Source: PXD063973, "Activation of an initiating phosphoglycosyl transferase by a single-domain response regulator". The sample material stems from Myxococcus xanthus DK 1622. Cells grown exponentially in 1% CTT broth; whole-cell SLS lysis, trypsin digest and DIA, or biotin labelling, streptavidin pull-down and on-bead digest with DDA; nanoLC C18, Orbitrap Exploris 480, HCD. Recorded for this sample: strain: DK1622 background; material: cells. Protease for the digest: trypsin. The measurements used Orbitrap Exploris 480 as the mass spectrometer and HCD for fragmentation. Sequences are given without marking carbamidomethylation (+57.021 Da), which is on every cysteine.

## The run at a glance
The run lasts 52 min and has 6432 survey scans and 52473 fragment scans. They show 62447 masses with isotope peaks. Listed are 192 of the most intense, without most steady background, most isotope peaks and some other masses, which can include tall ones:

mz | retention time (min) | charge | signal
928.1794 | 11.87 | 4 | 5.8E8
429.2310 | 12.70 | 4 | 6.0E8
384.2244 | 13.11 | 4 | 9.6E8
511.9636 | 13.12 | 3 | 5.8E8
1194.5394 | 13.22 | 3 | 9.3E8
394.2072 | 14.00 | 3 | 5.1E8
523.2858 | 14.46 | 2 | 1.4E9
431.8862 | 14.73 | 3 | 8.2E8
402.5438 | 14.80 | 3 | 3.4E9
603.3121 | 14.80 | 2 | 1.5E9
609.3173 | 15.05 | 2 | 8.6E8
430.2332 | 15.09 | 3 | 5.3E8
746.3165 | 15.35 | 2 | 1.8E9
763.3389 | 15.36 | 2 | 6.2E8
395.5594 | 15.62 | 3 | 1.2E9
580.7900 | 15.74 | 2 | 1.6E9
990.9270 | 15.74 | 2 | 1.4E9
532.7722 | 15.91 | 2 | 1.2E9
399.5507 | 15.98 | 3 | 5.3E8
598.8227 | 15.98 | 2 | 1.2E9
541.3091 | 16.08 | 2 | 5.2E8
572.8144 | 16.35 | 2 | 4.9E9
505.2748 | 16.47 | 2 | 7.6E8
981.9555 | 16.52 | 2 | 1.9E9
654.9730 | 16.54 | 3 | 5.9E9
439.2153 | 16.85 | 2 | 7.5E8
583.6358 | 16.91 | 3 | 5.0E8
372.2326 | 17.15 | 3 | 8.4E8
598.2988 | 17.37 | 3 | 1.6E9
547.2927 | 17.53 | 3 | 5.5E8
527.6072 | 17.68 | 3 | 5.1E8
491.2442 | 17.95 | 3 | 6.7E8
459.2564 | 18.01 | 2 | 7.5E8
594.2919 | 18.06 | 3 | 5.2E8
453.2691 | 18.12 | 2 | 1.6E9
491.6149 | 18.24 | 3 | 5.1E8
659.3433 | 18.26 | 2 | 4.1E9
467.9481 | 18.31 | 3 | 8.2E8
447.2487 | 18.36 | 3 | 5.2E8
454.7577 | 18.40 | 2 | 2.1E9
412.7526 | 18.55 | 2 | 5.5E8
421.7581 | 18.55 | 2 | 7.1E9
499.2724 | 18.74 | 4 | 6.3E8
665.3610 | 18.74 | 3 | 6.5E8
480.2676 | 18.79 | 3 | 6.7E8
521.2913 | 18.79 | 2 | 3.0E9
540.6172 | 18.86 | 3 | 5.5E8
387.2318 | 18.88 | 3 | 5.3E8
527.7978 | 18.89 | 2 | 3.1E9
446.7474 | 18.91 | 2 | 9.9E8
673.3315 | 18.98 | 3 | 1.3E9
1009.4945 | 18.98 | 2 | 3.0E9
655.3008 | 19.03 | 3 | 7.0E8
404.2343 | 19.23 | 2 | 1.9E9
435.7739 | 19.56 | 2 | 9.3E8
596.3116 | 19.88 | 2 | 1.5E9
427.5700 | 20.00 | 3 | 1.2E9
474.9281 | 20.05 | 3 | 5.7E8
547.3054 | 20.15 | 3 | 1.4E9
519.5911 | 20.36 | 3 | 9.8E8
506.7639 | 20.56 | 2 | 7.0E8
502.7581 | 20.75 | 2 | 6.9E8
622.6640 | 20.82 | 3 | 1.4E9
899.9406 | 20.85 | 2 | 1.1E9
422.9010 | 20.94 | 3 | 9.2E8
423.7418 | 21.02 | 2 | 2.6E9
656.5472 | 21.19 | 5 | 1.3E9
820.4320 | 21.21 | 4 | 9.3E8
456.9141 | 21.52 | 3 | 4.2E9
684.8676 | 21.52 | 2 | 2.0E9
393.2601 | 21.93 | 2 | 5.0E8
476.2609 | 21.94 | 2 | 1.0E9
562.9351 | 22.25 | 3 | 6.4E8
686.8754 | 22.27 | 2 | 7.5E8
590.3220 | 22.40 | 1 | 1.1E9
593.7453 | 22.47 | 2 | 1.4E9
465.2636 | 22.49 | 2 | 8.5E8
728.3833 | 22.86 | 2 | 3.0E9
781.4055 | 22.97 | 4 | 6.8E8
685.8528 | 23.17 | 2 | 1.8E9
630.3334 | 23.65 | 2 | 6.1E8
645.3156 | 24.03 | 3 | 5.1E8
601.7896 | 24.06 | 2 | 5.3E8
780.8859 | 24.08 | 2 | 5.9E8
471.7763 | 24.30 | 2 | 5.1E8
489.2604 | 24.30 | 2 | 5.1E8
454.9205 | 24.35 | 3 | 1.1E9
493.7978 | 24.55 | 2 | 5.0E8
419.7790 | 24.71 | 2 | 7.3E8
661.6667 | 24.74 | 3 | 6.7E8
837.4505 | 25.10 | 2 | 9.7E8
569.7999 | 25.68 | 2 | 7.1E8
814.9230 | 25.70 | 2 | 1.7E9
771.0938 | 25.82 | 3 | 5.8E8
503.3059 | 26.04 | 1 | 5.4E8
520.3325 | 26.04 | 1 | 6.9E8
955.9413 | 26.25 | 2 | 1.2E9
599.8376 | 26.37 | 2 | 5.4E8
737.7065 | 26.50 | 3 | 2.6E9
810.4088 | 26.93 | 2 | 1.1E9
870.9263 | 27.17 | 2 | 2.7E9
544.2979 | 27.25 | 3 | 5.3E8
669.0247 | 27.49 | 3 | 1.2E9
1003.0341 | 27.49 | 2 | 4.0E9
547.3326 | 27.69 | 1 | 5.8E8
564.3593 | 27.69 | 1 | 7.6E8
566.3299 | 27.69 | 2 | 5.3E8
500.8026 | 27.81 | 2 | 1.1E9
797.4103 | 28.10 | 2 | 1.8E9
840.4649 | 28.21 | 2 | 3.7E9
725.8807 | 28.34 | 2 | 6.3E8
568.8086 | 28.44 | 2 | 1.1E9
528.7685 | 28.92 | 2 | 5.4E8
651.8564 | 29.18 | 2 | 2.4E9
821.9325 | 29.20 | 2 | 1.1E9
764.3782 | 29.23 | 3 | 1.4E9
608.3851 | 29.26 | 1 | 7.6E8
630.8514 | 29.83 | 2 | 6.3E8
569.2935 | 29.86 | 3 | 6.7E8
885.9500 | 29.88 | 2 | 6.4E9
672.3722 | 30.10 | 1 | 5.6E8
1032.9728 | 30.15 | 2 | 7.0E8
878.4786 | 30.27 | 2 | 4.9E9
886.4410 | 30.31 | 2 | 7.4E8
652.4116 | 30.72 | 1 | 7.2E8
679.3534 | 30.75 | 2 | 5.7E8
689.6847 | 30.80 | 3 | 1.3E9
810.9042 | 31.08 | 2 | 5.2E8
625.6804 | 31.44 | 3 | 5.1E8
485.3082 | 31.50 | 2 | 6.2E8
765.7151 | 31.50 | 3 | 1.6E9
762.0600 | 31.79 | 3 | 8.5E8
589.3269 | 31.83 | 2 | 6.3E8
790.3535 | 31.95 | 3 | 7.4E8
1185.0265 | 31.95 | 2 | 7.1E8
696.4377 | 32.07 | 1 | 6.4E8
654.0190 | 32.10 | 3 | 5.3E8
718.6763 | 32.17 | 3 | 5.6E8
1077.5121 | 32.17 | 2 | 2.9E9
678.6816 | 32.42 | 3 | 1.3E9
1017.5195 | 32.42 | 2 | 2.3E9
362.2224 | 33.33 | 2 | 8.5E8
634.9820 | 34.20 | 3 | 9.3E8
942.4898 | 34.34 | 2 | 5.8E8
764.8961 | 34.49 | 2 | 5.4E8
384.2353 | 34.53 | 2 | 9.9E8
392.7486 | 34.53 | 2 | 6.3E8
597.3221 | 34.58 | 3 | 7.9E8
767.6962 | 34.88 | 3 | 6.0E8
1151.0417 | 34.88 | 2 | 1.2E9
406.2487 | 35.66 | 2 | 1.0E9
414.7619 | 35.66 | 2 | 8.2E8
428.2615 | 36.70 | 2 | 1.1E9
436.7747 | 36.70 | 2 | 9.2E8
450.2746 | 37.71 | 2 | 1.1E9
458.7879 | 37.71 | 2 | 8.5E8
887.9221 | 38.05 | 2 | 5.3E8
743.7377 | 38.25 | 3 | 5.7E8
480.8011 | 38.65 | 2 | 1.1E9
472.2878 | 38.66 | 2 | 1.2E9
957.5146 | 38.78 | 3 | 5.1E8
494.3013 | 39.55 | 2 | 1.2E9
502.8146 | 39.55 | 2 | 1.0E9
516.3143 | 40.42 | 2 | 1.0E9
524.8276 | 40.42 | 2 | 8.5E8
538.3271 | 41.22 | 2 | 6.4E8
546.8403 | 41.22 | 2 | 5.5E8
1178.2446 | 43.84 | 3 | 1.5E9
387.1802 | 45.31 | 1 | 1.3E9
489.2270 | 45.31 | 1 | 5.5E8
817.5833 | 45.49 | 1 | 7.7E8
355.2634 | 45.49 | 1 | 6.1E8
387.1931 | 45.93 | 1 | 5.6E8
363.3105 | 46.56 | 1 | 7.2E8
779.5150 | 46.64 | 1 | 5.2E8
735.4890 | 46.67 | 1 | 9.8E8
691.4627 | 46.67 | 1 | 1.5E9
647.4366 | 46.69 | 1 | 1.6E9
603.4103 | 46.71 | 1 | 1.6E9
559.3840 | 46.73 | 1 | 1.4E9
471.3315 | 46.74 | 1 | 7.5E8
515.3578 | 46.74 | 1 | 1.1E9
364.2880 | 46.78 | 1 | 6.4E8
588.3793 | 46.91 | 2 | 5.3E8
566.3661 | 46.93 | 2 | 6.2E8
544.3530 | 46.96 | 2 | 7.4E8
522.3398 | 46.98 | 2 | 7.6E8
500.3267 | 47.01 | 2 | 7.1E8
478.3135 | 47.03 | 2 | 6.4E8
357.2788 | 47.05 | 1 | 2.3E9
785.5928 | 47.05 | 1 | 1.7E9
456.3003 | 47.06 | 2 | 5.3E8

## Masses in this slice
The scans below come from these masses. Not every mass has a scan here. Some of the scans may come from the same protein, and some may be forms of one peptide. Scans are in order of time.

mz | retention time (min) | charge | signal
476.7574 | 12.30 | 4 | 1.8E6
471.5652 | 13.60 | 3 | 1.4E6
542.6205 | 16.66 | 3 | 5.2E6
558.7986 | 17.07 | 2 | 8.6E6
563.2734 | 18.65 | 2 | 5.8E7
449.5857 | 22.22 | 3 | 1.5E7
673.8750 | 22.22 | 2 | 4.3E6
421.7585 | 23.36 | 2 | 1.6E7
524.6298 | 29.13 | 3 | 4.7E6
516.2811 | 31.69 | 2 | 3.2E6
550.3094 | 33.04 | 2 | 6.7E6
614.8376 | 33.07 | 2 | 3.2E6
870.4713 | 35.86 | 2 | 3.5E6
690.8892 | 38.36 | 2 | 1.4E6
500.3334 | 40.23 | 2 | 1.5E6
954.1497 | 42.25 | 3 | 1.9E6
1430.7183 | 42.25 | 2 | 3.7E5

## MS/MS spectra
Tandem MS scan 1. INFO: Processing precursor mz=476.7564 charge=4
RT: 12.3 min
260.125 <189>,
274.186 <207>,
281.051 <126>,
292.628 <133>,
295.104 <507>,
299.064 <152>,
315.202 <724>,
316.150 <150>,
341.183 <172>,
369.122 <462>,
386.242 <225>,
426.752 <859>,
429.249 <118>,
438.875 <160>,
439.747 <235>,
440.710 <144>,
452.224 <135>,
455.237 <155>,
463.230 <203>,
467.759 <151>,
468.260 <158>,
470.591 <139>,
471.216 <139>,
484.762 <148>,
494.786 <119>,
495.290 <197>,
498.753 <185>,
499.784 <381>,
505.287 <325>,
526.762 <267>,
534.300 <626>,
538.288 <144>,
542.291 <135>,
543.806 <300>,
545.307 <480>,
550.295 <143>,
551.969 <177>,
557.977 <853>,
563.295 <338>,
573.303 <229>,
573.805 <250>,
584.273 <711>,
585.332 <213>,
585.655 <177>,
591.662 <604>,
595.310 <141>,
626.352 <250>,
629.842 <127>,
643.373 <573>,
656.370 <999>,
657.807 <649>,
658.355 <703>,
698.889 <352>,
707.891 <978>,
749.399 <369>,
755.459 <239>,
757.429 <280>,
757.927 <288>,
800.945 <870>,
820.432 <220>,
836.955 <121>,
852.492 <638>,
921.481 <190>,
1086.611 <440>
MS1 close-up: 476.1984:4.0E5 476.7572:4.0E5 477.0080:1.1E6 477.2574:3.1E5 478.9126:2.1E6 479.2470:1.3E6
Top candidate: MTASVEAKPHPVAAQAPAK (prob. 99%)
Protein: Type IV pilus secretin PilQ (pilQ, Q1D0B4)
Marked peaks: 260.13 -> internal TAS; 315.20 -> y3+; 316.15 -> internal SVE; 386.24 -> y4+; 426.75 -> y9++; 429.25 -> y13+++; 505.29 -> y15+++; 526.76 -> b10++; 534.30 -> y16+++; 543.81 -> y11++; 557.98 -> y17+++; 585.33 -> y6+; 591.66 -> y18+++; 643.37 -> y13++; 656.37 -> y7+; 698.89 -> y14-H2O++; 707.89 -> y14++; 757.43 -> y15++; 757.93 -> y15++ 13C; 800.95 -> y16++; 852.49 -> y9+; 1086.61 -> y11+

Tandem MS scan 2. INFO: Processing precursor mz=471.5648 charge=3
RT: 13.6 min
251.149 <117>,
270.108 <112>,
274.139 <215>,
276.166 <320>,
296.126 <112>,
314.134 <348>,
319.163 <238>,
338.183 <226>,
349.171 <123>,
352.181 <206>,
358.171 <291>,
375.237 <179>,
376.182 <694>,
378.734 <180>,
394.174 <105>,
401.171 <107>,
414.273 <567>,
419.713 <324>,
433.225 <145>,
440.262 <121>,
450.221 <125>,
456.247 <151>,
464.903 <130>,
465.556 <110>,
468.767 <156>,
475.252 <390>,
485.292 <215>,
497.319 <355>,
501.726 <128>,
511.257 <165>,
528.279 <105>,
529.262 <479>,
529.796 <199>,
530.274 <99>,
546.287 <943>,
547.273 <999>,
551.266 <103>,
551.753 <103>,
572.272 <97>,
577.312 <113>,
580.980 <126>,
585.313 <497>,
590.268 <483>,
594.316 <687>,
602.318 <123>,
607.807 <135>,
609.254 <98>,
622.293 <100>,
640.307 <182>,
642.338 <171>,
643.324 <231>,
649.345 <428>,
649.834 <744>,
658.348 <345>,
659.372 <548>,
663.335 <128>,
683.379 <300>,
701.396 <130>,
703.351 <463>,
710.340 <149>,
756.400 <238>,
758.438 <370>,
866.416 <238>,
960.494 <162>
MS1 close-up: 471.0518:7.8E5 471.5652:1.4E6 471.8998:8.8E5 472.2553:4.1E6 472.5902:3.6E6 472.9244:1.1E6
Top candidate: SDLHHLYPTDSK (prob. 99%)
Protein: Preprotein convertase P-domain/extracellular ribounuclease domain protein (MXAN_6041, Q1CZJ7)
Marked peaks: 274.14 -> y5++; 296.13 -> internal PTD-H2O; 314.13 -> internal PTD; 349.17 -> y3+; 352.18 -> b6++; 450.22 -> y4+; 465.56 -> p-H2O+++; 529.26 -> y5-H2O+; 547.27 -> y5+; 590.27 -> b5+; 663.34 -> y11++; 703.35 -> b6+; 710.34 -> y6+; 866.42 -> b7+; 960.49 -> y8+

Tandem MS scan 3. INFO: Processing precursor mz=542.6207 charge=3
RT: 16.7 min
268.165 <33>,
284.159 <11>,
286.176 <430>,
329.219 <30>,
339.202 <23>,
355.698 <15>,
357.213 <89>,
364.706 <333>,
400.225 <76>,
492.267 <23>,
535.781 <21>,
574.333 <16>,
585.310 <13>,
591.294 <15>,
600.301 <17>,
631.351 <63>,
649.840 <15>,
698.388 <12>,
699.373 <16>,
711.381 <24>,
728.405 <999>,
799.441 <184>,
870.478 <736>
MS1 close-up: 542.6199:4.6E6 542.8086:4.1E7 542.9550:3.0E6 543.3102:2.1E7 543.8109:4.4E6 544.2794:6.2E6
Top candidate: EVVVESPSHAITTTR (prob. 80%) or EVVVESPSAHITTTR (prob. 5%)
Two adjacent residues could be the other way round.
Protein: von Willebrand factor type A domain protein (MXAN_0776, Q1DE81), if the peptide is right
Marked peaks (top candidate): 400.23 -> y7++; 492.27 -> y9++; 535.78 -> y10++; 591.29 -> y11-H2O++; 600.30 -> y11++; 649.84 -> y12++; 699.37 -> y13++; 799.44 -> y7+
Likely also present: TIAAPGSQLAR, charge 2, m/z 542.81; its peaks: 286.18 -> b3+; 357.21 -> b4+; 574.33 -> y5+; 631.35 -> y6+; 728.41 -> y7+; 870.48 -> y9+

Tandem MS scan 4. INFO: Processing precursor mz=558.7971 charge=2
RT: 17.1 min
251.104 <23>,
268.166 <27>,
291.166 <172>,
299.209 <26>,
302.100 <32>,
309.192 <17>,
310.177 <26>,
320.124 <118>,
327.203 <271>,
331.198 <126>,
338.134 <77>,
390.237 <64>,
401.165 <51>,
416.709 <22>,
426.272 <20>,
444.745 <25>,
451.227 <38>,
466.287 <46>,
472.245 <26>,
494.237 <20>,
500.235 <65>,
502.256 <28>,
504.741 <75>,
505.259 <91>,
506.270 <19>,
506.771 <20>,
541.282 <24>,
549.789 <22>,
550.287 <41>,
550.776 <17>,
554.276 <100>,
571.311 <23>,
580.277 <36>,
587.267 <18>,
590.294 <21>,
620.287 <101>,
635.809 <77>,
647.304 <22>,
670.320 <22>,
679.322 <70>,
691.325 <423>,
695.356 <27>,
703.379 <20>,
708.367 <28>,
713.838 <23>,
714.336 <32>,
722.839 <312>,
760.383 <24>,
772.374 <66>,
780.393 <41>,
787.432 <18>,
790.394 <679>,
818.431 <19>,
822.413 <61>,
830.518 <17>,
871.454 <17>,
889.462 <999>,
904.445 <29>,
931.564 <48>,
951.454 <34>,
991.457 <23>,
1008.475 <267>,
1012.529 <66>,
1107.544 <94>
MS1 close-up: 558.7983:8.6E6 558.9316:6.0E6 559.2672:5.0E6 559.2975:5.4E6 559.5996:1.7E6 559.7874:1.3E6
Top candidate: NIVVADDVSGK (prob. 99%)
Protein: Type IV pilus secretin PilQ (pilQ, Q1D0B4)
Marked peaks: 291.17 -> y3+; 299.21 -> a3+; 302.10 -> internal ADD; 309.19 -> b3-H2O+; 310.18 -> b3-NH3+; 327.20 -> b3+; 390.24 -> y4+; 401.17 -> internal VADD; 426.27 -> b4+; 505.26 -> y5+; 549.79 -> p-H2O++; 550.29 -> p-NH3++; 620.29 -> y6+; 691.33 -> y7+; 790.39 -> y8+; 871.45 -> y9-H2O+; 889.46 -> y9+
Likely also present: MVSSYVGENKEFER, charge 3, m/z 558.93; its peaks: 451.23 -> y3+; 708.37 -> y5+; 822.41 -> y6+; 951.45 -> y7+; 1008.48 -> y8+; 1107.54 -> y9+

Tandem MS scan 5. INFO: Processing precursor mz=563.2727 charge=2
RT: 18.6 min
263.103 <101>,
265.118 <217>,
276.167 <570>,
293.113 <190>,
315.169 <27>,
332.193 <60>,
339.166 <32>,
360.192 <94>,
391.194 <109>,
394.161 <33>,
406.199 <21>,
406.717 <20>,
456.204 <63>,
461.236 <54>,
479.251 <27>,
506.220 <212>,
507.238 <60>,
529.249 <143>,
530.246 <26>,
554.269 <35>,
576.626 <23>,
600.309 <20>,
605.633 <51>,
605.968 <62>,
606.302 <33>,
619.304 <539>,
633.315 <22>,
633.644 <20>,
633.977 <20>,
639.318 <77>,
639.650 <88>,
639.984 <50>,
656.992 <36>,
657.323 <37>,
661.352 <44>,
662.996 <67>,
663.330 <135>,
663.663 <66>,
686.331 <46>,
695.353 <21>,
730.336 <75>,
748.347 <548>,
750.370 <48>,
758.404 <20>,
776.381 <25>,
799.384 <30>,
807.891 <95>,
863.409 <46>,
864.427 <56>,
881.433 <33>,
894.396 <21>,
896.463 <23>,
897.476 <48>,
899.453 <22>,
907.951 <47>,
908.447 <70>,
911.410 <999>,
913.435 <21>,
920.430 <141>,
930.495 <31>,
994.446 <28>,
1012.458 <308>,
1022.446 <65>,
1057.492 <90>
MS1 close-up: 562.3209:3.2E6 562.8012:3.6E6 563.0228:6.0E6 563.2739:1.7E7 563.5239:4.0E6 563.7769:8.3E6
Top candidate: LTYELDDTR (prob. 99%)
Protein: Uncharacterized protein (MXAN_3688, Q1D648)
Marked peaks: 265.12 -> internal TY; 276.17 -> y2+; 293.11 -> internal YE; 360.19 -> b3-H2O+; 391.19 -> y3+; 394.16 -> internal TYE; 406.20 -> internal YEL; 456.20 -> y7++; 506.22 -> y4+; 554.27 -> p-H2O++; 619.30 -> y5+; 730.34 -> y6-H2O+; 748.35 -> y6+; 911.41 -> y7+; 994.45 -> y8-H2O+; 1012.46 -> y8+

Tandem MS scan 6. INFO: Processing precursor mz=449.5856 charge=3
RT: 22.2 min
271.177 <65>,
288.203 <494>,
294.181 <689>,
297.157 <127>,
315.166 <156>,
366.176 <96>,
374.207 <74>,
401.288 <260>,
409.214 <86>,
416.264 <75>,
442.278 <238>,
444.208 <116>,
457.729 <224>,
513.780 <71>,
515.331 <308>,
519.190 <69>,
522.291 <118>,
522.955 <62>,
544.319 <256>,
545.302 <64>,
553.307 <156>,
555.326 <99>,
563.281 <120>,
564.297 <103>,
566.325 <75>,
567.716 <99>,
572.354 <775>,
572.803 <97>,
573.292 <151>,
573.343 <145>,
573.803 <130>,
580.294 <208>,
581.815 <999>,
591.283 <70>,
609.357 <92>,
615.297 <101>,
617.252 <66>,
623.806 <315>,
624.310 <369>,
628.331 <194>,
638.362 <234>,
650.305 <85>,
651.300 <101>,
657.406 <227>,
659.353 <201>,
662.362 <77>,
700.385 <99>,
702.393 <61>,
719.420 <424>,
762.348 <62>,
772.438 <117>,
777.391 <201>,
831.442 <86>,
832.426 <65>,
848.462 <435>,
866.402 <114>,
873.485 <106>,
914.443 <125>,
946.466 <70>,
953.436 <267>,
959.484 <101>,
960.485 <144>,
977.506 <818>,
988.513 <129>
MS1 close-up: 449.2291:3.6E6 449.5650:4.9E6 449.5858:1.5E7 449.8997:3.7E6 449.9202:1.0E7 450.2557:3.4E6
Top candidate: ALGKEEFGNIIR (prob. 99%)
Protein: Type IV pilus secretin PilQ (pilQ, Q1D0B4)
Marked peaks: 271.18 -> y2-NH3+; 288.20 -> y2+; 297.16 -> internal GKE-H2O; 315.17 -> internal GKE; 401.29 -> y3+; 444.21 -> internal GKEE; 515.33 -> y4+; 553.31 -> y9++; 555.33 -> y5-NH3+; 572.35 -> y5+; 581.82 -> y10++; 628.33 -> b6+; 638.36 -> y11++; 702.39 -> y6-NH3+; 719.42 -> y6+; 831.44 -> y7-NH3+; 832.43 -> b8+; 848.46 -> y7+; 946.47 -> b9+; 960.49 -> y8-NH3+; 977.51 -> y8+
Likely also present: VSGNDTLHLDFK, charge 3, m/z 449.23; its peaks: 294.18 -> y2+; 522.29 -> y4+; 659.35 -> y5+; 772.44 -> y6+; 873.49 -> y7+; 988.51 -> y8+

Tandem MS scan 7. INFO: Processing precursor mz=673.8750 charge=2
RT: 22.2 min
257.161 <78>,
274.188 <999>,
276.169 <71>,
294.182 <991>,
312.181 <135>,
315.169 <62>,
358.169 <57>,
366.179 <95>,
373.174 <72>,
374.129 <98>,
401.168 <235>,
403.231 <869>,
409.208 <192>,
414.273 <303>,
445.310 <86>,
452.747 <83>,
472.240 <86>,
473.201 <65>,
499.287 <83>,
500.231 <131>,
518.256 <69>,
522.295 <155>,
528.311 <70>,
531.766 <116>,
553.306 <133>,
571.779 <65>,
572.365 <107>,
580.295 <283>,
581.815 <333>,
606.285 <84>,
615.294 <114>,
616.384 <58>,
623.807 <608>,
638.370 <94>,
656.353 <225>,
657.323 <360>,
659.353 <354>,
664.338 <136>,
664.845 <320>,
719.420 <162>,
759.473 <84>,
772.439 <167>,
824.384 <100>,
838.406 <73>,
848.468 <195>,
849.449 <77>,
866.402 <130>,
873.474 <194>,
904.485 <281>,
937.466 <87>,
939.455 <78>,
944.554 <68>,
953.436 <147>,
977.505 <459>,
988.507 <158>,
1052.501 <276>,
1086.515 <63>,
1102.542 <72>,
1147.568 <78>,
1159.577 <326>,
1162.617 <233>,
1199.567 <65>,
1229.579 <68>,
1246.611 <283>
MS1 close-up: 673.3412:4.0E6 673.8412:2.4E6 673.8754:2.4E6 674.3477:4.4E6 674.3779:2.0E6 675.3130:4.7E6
Same neutral mass as scan 6, at another charge and at about the same time. Recurring here: scan 6's y6+, y7+, y8+, y9++ and y10++.
Top candidate: ALGKEEFGNIIR (prob. 90%)
Protein: Type IV pilus secretin PilQ (pilQ, Q1D0B4)
Marked peaks: 499.29 -> b5+; 553.31 -> y9++; 581.82 -> y10++; 719.42 -> y6+; 848.47 -> y7+; 977.51 -> y8+; 1162.62 -> y10+

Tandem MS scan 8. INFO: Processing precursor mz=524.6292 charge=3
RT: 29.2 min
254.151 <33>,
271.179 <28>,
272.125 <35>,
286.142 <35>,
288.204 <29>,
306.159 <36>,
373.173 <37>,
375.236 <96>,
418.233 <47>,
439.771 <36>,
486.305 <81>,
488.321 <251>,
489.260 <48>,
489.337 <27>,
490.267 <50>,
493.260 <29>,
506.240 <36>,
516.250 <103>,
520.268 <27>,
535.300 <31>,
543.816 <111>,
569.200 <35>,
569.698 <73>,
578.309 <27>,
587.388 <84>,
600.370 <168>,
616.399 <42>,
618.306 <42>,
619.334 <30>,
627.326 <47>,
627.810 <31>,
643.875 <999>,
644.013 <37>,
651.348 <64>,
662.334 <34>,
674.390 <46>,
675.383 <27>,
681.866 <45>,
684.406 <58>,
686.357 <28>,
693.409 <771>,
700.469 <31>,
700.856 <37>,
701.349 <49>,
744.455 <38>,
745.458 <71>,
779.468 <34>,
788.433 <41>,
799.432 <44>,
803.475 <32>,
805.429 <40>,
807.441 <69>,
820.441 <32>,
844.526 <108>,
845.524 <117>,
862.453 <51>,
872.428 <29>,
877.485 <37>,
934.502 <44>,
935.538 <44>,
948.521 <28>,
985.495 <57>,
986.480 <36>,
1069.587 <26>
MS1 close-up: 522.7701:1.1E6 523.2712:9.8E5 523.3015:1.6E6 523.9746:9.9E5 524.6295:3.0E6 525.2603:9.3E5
Top candidate: GEVSLDRDLVLSLR (prob. 99%)
Protein: von Willebrand factor type A domain protein (MXAN_0776, Q1DE81)
Marked peaks: 271.18 -> y2-NH3+; 286.14 -> b3+; 288.20 -> y2+; 373.17 -> b4+; 375.24 -> y3+; 486.31 -> y8++; 488.32 -> y4+; 493.26 -> b9++; 535.30 -> y9-NH3++; 543.82 -> y9++; 587.39 -> y5+; 643.88 -> y11++; 684.41 -> y12-H2O++; 693.41 -> y12++; 700.47 -> y6+; 985.50 -> b9+

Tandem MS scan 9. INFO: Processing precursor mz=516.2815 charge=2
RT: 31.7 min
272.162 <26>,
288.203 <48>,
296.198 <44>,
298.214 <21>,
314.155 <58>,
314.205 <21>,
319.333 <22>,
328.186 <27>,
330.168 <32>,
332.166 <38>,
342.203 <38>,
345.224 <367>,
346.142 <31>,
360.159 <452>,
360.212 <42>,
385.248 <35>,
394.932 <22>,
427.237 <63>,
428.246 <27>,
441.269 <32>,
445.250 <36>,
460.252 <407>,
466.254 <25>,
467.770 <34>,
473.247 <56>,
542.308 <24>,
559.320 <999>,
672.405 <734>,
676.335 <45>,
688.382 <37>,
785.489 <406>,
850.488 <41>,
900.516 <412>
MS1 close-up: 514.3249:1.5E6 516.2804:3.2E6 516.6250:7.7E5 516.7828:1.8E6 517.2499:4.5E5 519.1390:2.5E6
Top candidate: MDLLVDLGR (prob. 99%)
Protein: von Willebrand factor type A domain protein (MXAN_0776, Q1DE81)
Marked peaks: 328.19 -> internal LVD; 332.17 -> a3+; 342.20 -> internal DLL; 345.22 -> y3+; 360.16 -> b3+; 441.27 -> internal DLLV; 445.25 -> a4+; 460.25 -> y4+; 473.25 -> b4+; 559.32 -> y5+; 672.41 -> y6+; 785.49 -> y7+; 900.52 -> y8+

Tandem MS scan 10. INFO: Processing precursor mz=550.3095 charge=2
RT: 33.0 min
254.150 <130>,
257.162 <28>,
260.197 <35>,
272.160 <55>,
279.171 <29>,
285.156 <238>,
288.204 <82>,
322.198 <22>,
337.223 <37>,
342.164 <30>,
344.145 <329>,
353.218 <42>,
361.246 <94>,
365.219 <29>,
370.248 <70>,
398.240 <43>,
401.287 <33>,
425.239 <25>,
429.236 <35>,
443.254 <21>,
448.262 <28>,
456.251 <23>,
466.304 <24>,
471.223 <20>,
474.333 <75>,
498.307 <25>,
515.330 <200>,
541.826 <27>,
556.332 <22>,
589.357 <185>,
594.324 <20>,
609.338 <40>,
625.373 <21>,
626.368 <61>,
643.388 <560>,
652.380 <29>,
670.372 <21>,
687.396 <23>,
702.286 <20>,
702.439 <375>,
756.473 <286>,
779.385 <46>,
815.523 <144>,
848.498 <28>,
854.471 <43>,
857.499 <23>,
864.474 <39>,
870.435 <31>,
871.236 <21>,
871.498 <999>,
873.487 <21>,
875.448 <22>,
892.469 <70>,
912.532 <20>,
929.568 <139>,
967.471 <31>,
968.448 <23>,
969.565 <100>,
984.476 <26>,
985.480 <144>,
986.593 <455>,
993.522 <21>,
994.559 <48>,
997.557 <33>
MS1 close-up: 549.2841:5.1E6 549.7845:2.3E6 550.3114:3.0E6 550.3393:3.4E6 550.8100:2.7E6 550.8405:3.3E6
Top candidate: DIDIQNLLR (prob. 99%)
Protein: Type IV pilus secretin PilQ (pilQ, Q1D0B4)
Marked peaks: 288.20 -> y2+; 322.20 -> y5++; 344.15 -> b3+; 401.29 -> y3+; 471.22 -> internal DIQN; 498.31 -> y4-NH3+; 515.33 -> y4+; 626.37 -> y5-NH3+; 643.39 -> y5+; 756.47 -> y6+; 854.47 -> y7-NH3+; 871.50 -> y7+
Likely also present: IGNLLDITLK, charge 2, m/z 550.34; its peaks: 260.20 -> y2+; 285.16 -> b3+; 361.25 -> y3+; 398.24 -> b4+; 589.36 -> y5+; 702.44 -> y6+; 815.52 -> y7+; 929.57 -> y8+; 986.59 -> y9+

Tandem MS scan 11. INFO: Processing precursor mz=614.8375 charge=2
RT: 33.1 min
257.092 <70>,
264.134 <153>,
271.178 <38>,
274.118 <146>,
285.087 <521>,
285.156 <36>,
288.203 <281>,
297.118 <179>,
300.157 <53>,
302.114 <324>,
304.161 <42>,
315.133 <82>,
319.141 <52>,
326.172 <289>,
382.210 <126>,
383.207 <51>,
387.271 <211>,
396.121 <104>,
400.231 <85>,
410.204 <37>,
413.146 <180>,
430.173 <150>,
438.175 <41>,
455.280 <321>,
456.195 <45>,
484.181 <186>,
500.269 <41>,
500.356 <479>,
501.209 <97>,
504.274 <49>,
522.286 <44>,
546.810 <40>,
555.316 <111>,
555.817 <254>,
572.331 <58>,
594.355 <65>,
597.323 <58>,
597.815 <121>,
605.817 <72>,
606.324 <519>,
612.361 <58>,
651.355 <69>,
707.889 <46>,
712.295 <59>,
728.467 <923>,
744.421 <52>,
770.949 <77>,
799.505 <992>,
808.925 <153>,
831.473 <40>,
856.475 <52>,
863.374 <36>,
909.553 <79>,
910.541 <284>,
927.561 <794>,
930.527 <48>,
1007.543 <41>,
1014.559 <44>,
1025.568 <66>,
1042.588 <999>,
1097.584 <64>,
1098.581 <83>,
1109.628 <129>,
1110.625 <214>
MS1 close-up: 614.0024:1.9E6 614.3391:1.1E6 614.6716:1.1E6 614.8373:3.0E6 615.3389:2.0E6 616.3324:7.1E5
Top candidate: WDQALDLVLR (prob. 99%)
Protein: Type IV pilus secretin PilQ (pilQ, Q1D0B4)
Marked peaks: 271.18 -> y2-NH3+; 274.12 -> a2+; 288.20 -> y2+; 300.16 -> internal ALD; 302.11 -> b2+; 315.13 -> internal DQA; 387.27 -> y3+; 413.15 -> b3-NH3+; 430.17 -> b3+; 455.28 -> y8-H2O++; 484.18 -> b4-NH3+; 500.36 -> y4+; 501.21 -> b4+; 606.32 -> p-NH3++; 712.30 -> b6-NH3+; 728.47 -> y6+; 799.51 -> y7+; 909.55 -> y8-H2O+; 910.54 -> y8-NH3+; 927.56 -> y8+; 1025.57 -> y9-NH3+; 1042.59 -> y9+

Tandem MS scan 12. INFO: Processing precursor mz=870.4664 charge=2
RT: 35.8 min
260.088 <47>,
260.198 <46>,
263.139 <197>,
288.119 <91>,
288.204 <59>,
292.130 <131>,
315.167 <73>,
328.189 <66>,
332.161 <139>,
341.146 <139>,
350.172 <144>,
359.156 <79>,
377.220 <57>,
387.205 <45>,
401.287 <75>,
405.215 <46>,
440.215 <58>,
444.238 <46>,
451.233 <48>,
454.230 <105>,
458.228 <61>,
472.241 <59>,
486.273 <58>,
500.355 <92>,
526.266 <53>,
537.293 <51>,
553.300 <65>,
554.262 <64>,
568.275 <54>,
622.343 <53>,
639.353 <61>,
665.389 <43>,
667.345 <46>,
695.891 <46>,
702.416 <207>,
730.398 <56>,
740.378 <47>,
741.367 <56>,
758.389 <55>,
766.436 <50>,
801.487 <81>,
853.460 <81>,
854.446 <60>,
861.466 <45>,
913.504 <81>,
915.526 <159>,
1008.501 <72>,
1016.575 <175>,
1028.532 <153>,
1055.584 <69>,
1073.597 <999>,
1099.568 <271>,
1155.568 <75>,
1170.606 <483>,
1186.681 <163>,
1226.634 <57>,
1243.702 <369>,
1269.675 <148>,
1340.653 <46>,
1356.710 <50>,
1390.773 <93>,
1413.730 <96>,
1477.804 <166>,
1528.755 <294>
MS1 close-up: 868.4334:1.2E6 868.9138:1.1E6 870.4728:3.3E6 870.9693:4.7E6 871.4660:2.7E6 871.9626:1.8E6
Top candidate: VYSFGIGTNVSDVLLR (prob. 99%)
Protein: von Willebrand factor type A domain protein (MXAN_0776, Q1DE81)
Marked peaks: 263.14 -> b2+; 288.20 -> y2+; 292.13 -> internal SFG; 315.17 -> internal TNV; 332.16 -> b3-H2O+; 350.17 -> b3+; 401.29 -> y3+; 405.22 -> internal SFGI; 500.36 -> y4+; 526.27 -> a5+; 554.26 -> b5+; 639.35 -> a6+; 667.35 -> b6+; 695.89 -> y13++; 702.42 -> y6+; 730.40 -> y14-H2O++; 801.49 -> y7+; 861.47 -> p-H2O++; 915.53 -> y8+; 1016.58 -> y9+; 1055.58 -> y10-H2O+; 1073.60 -> y10+; 1186.68 -> y11+; 1243.70 -> y12+; 1390.77 -> y13+; 1477.80 -> y14+
Likely also present: VIDGSVAADFTYEIIK, charge 2, m/z 870.96; its peaks: 260.20 -> y2+; 328.19 -> b3+; 472.24 -> b5+; 665.39 -> y5+; 766.44 -> y6+; 913.50 -> y7+; 1028.53 -> y8+; 1099.57 -> y9+; 1170.61 -> y10+; 1269.68 -> y11+; 1356.71 -> y12+; 1413.73 -> y13+; 1528.76 -> y14+

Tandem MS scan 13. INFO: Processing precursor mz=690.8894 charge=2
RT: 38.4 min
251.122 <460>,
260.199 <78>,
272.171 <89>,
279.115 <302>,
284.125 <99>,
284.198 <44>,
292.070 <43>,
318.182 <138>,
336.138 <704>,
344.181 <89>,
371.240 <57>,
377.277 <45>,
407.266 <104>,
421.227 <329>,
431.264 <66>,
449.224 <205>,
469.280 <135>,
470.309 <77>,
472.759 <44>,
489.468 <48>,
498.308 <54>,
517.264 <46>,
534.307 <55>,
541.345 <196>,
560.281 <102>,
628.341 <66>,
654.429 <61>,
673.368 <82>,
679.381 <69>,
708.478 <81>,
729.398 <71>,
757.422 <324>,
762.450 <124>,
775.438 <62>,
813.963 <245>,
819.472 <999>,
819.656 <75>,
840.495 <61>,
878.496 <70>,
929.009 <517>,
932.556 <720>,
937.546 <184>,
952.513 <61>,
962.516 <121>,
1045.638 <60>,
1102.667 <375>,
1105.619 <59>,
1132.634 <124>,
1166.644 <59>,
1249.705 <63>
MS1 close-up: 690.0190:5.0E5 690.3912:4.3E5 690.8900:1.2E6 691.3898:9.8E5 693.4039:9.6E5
Top candidate: MFGLIGGGQLFLK (prob. 99%)
Protein: TfoX domain protein (MXAN_1574, Q1DBZ7)
Marked peaks: 251.12 -> a2+; 260.20 -> y2+; 279.12 -> b2+; 284.20 -> internal GLI; 318.18 -> internal FGL; 336.14 -> b3+; 407.27 -> y3+; 421.23 -> a4+; 431.26 -> internal FGLI; 449.22 -> b4+; 762.45 -> y7+; 819.47 -> y8+; 932.56 -> y9+; 1045.64 -> y10+; 1102.67 -> y11+

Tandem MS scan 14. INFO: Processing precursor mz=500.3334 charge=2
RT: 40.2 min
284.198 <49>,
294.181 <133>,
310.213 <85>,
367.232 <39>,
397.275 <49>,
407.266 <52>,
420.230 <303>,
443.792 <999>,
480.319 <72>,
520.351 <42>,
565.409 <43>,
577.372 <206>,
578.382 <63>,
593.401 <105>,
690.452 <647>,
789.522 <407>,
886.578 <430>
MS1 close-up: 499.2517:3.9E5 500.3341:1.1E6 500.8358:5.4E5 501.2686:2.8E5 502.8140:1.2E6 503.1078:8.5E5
Top candidate: IPVLGLLFK (prob. 99%)
Protein: Type IV pilus secretin PilQ (pilQ, Q1D0B4)
Marked peaks: 284.20 -> internal LGL; 294.18 -> y2+; 310.21 -> b3+; 367.23 -> internal PVLG; 407.27 -> y3+; 443.79 -> y8++; 480.32 -> b5+; 520.35 -> y4+; 565.41 -> a6+; 577.37 -> y5+; 593.40 -> b6+; 690.45 -> y6+; 789.52 -> y7+; 886.58 -> y8+

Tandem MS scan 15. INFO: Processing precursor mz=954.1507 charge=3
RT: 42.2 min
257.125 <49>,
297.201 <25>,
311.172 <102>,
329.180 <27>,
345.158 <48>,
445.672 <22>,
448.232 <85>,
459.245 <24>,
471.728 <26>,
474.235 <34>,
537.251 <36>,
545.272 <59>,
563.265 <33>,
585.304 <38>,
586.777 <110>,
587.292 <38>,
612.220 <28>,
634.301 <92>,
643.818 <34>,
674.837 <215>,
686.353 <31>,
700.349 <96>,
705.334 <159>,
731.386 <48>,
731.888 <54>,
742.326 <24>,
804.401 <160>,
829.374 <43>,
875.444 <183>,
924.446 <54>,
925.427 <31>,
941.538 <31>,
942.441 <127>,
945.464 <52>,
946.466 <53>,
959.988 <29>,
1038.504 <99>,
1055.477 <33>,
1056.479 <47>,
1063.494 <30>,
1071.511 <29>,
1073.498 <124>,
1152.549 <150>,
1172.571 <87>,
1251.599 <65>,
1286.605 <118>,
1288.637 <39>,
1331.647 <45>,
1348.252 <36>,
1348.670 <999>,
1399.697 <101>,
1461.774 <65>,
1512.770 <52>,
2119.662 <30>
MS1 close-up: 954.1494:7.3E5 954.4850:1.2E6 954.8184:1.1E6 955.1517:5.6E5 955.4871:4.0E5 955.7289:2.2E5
Top candidate: SLQQQEDLMVNLLPVNYAVAADMAAR (prob. 99%)
Protein: Type IV pilus secretin PilQ (pilQ, Q1D0B4)
Marked peaks: 257.13 -> internal QQ; 311.17 -> b3-H2O+; 329.18 -> b3+; 345.16 -> internal MVN; 448.23 -> y4+; 474.24 -> internal PVNY; 545.27 -> internal PVNYA; 563.27 -> y5+; 585.30 -> b5+; 634.30 -> y6+; 674.84 -> y13++; 705.33 -> y7+; 731.39 -> y14++; 731.89 -> y14++ 13C; 804.40 -> y8+; 829.37 -> b7+; 875.44 -> y9+; 924.45 -> b8-H2O+; 925.43 -> b8-NH3+; 942.44 -> b8+; 959.99 -> y18++; 1038.50 -> y10+; 1055.48 -> b9-H2O+; 1056.48 -> b9-NH3+; 1073.50 -> b9+; 1152.55 -> y11+; 1172.57 -> b10+; 1251.60 -> y12+; 1286.61 -> b11+; 1331.65 -> y13-NH3+; 1348.67 -> y13+; 1399.70 -> b12+; 1461.77 -> y14+; 1512.77 -> b13+

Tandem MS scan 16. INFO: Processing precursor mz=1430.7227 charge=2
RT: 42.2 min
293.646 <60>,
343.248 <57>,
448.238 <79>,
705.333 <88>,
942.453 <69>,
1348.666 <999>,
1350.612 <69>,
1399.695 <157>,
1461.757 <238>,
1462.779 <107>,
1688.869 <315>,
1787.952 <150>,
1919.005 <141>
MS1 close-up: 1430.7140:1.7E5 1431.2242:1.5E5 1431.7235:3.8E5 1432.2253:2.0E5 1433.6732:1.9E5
The same neutral mass as scan 15, in a different charge state and at about the same time. The peaks in common include scan 15's b8+, b12+, y4+, y7+, y13+ and y14+.
Top candidate: SLQQQEDLMVNLLPVNYAVAADMAAR (prob. 90%)
Protein: Type IV pilus secretin PilQ (pilQ, Q1D0B4)
Marked peaks: 448.24 -> y4+; 705.33 -> y7+; 942.45 -> b8+; 1348.67 -> y13+; 1399.70 -> b12+; 1461.76 -> y14+; 1688.87 -> y16+; 1787.95 -> y17+; 1919.01 -> y18+

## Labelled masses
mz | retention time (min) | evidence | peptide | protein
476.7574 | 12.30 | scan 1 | MTASVEAKPHPVAAQAPAK | pilQ
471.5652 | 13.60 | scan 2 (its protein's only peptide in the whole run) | SDLHHLYPTDSK | Preprotein convertase P-domain/extracellular ribounuclease domain protein (Q1CZJ7) (rests on one peptide)
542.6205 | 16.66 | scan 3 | EVVVESPSHAITTTR (uncertain) | von Willebrand factor type A domain protein (Q1DE81), if the peptide is right
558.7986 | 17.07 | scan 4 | NIVVADDVSGK | pilQ
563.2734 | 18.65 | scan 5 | LTYELDDTR | Uncharacterized protein (Q1D648)
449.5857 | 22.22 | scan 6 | ALGKEEFGNIIR | pilQ
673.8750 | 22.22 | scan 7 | ALGKEEFGNIIR | pilQ
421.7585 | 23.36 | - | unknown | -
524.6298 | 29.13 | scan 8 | GEVSLDRDLVLSLR | von Willebrand factor type A domain protein (Q1DE81)
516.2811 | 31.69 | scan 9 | MDLLVDLGR | von Willebrand factor type A domain protein (Q1DE81)
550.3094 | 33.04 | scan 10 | DIDIQNLLR | pilQ
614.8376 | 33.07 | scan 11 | WDQALDLVLR | pilQ
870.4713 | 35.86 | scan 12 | VYSFGIGTNVSDVLLR | von Willebrand factor type A domain protein (Q1DE81)
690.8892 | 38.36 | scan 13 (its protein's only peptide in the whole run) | MFGLIGGGQLFLK | TfoX domain protein (Q1DBZ7) (rests on one peptide)
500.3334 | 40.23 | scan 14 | IPVLGLLFK | pilQ
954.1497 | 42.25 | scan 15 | SLQQQEDLMVNLLPVNYAVAADMAAR | pilQ
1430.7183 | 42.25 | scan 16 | SLQQQEDLMVNLLPVNYAVAADMAAR | pilQ

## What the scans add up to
- Scans 1, 4, 6, 7, 10, 11, 14, 15 and 16: 7 peptides of Type IV pilus secretin PilQ (pilQ, Q1D0B4). These scans cover residues 154-172, 488-496, 505-515, 525-534, 537-548, 568-593 and 864-872 of its 901 residues.
- Scans 8, 9 and 12: 3 peptides of von Willebrand factor type A domain protein (MXAN_0776, Q1DE81). These scans cover residues 191-199, 227-240 and 404-419 of its 860 residues. Scan 3 may belong here too.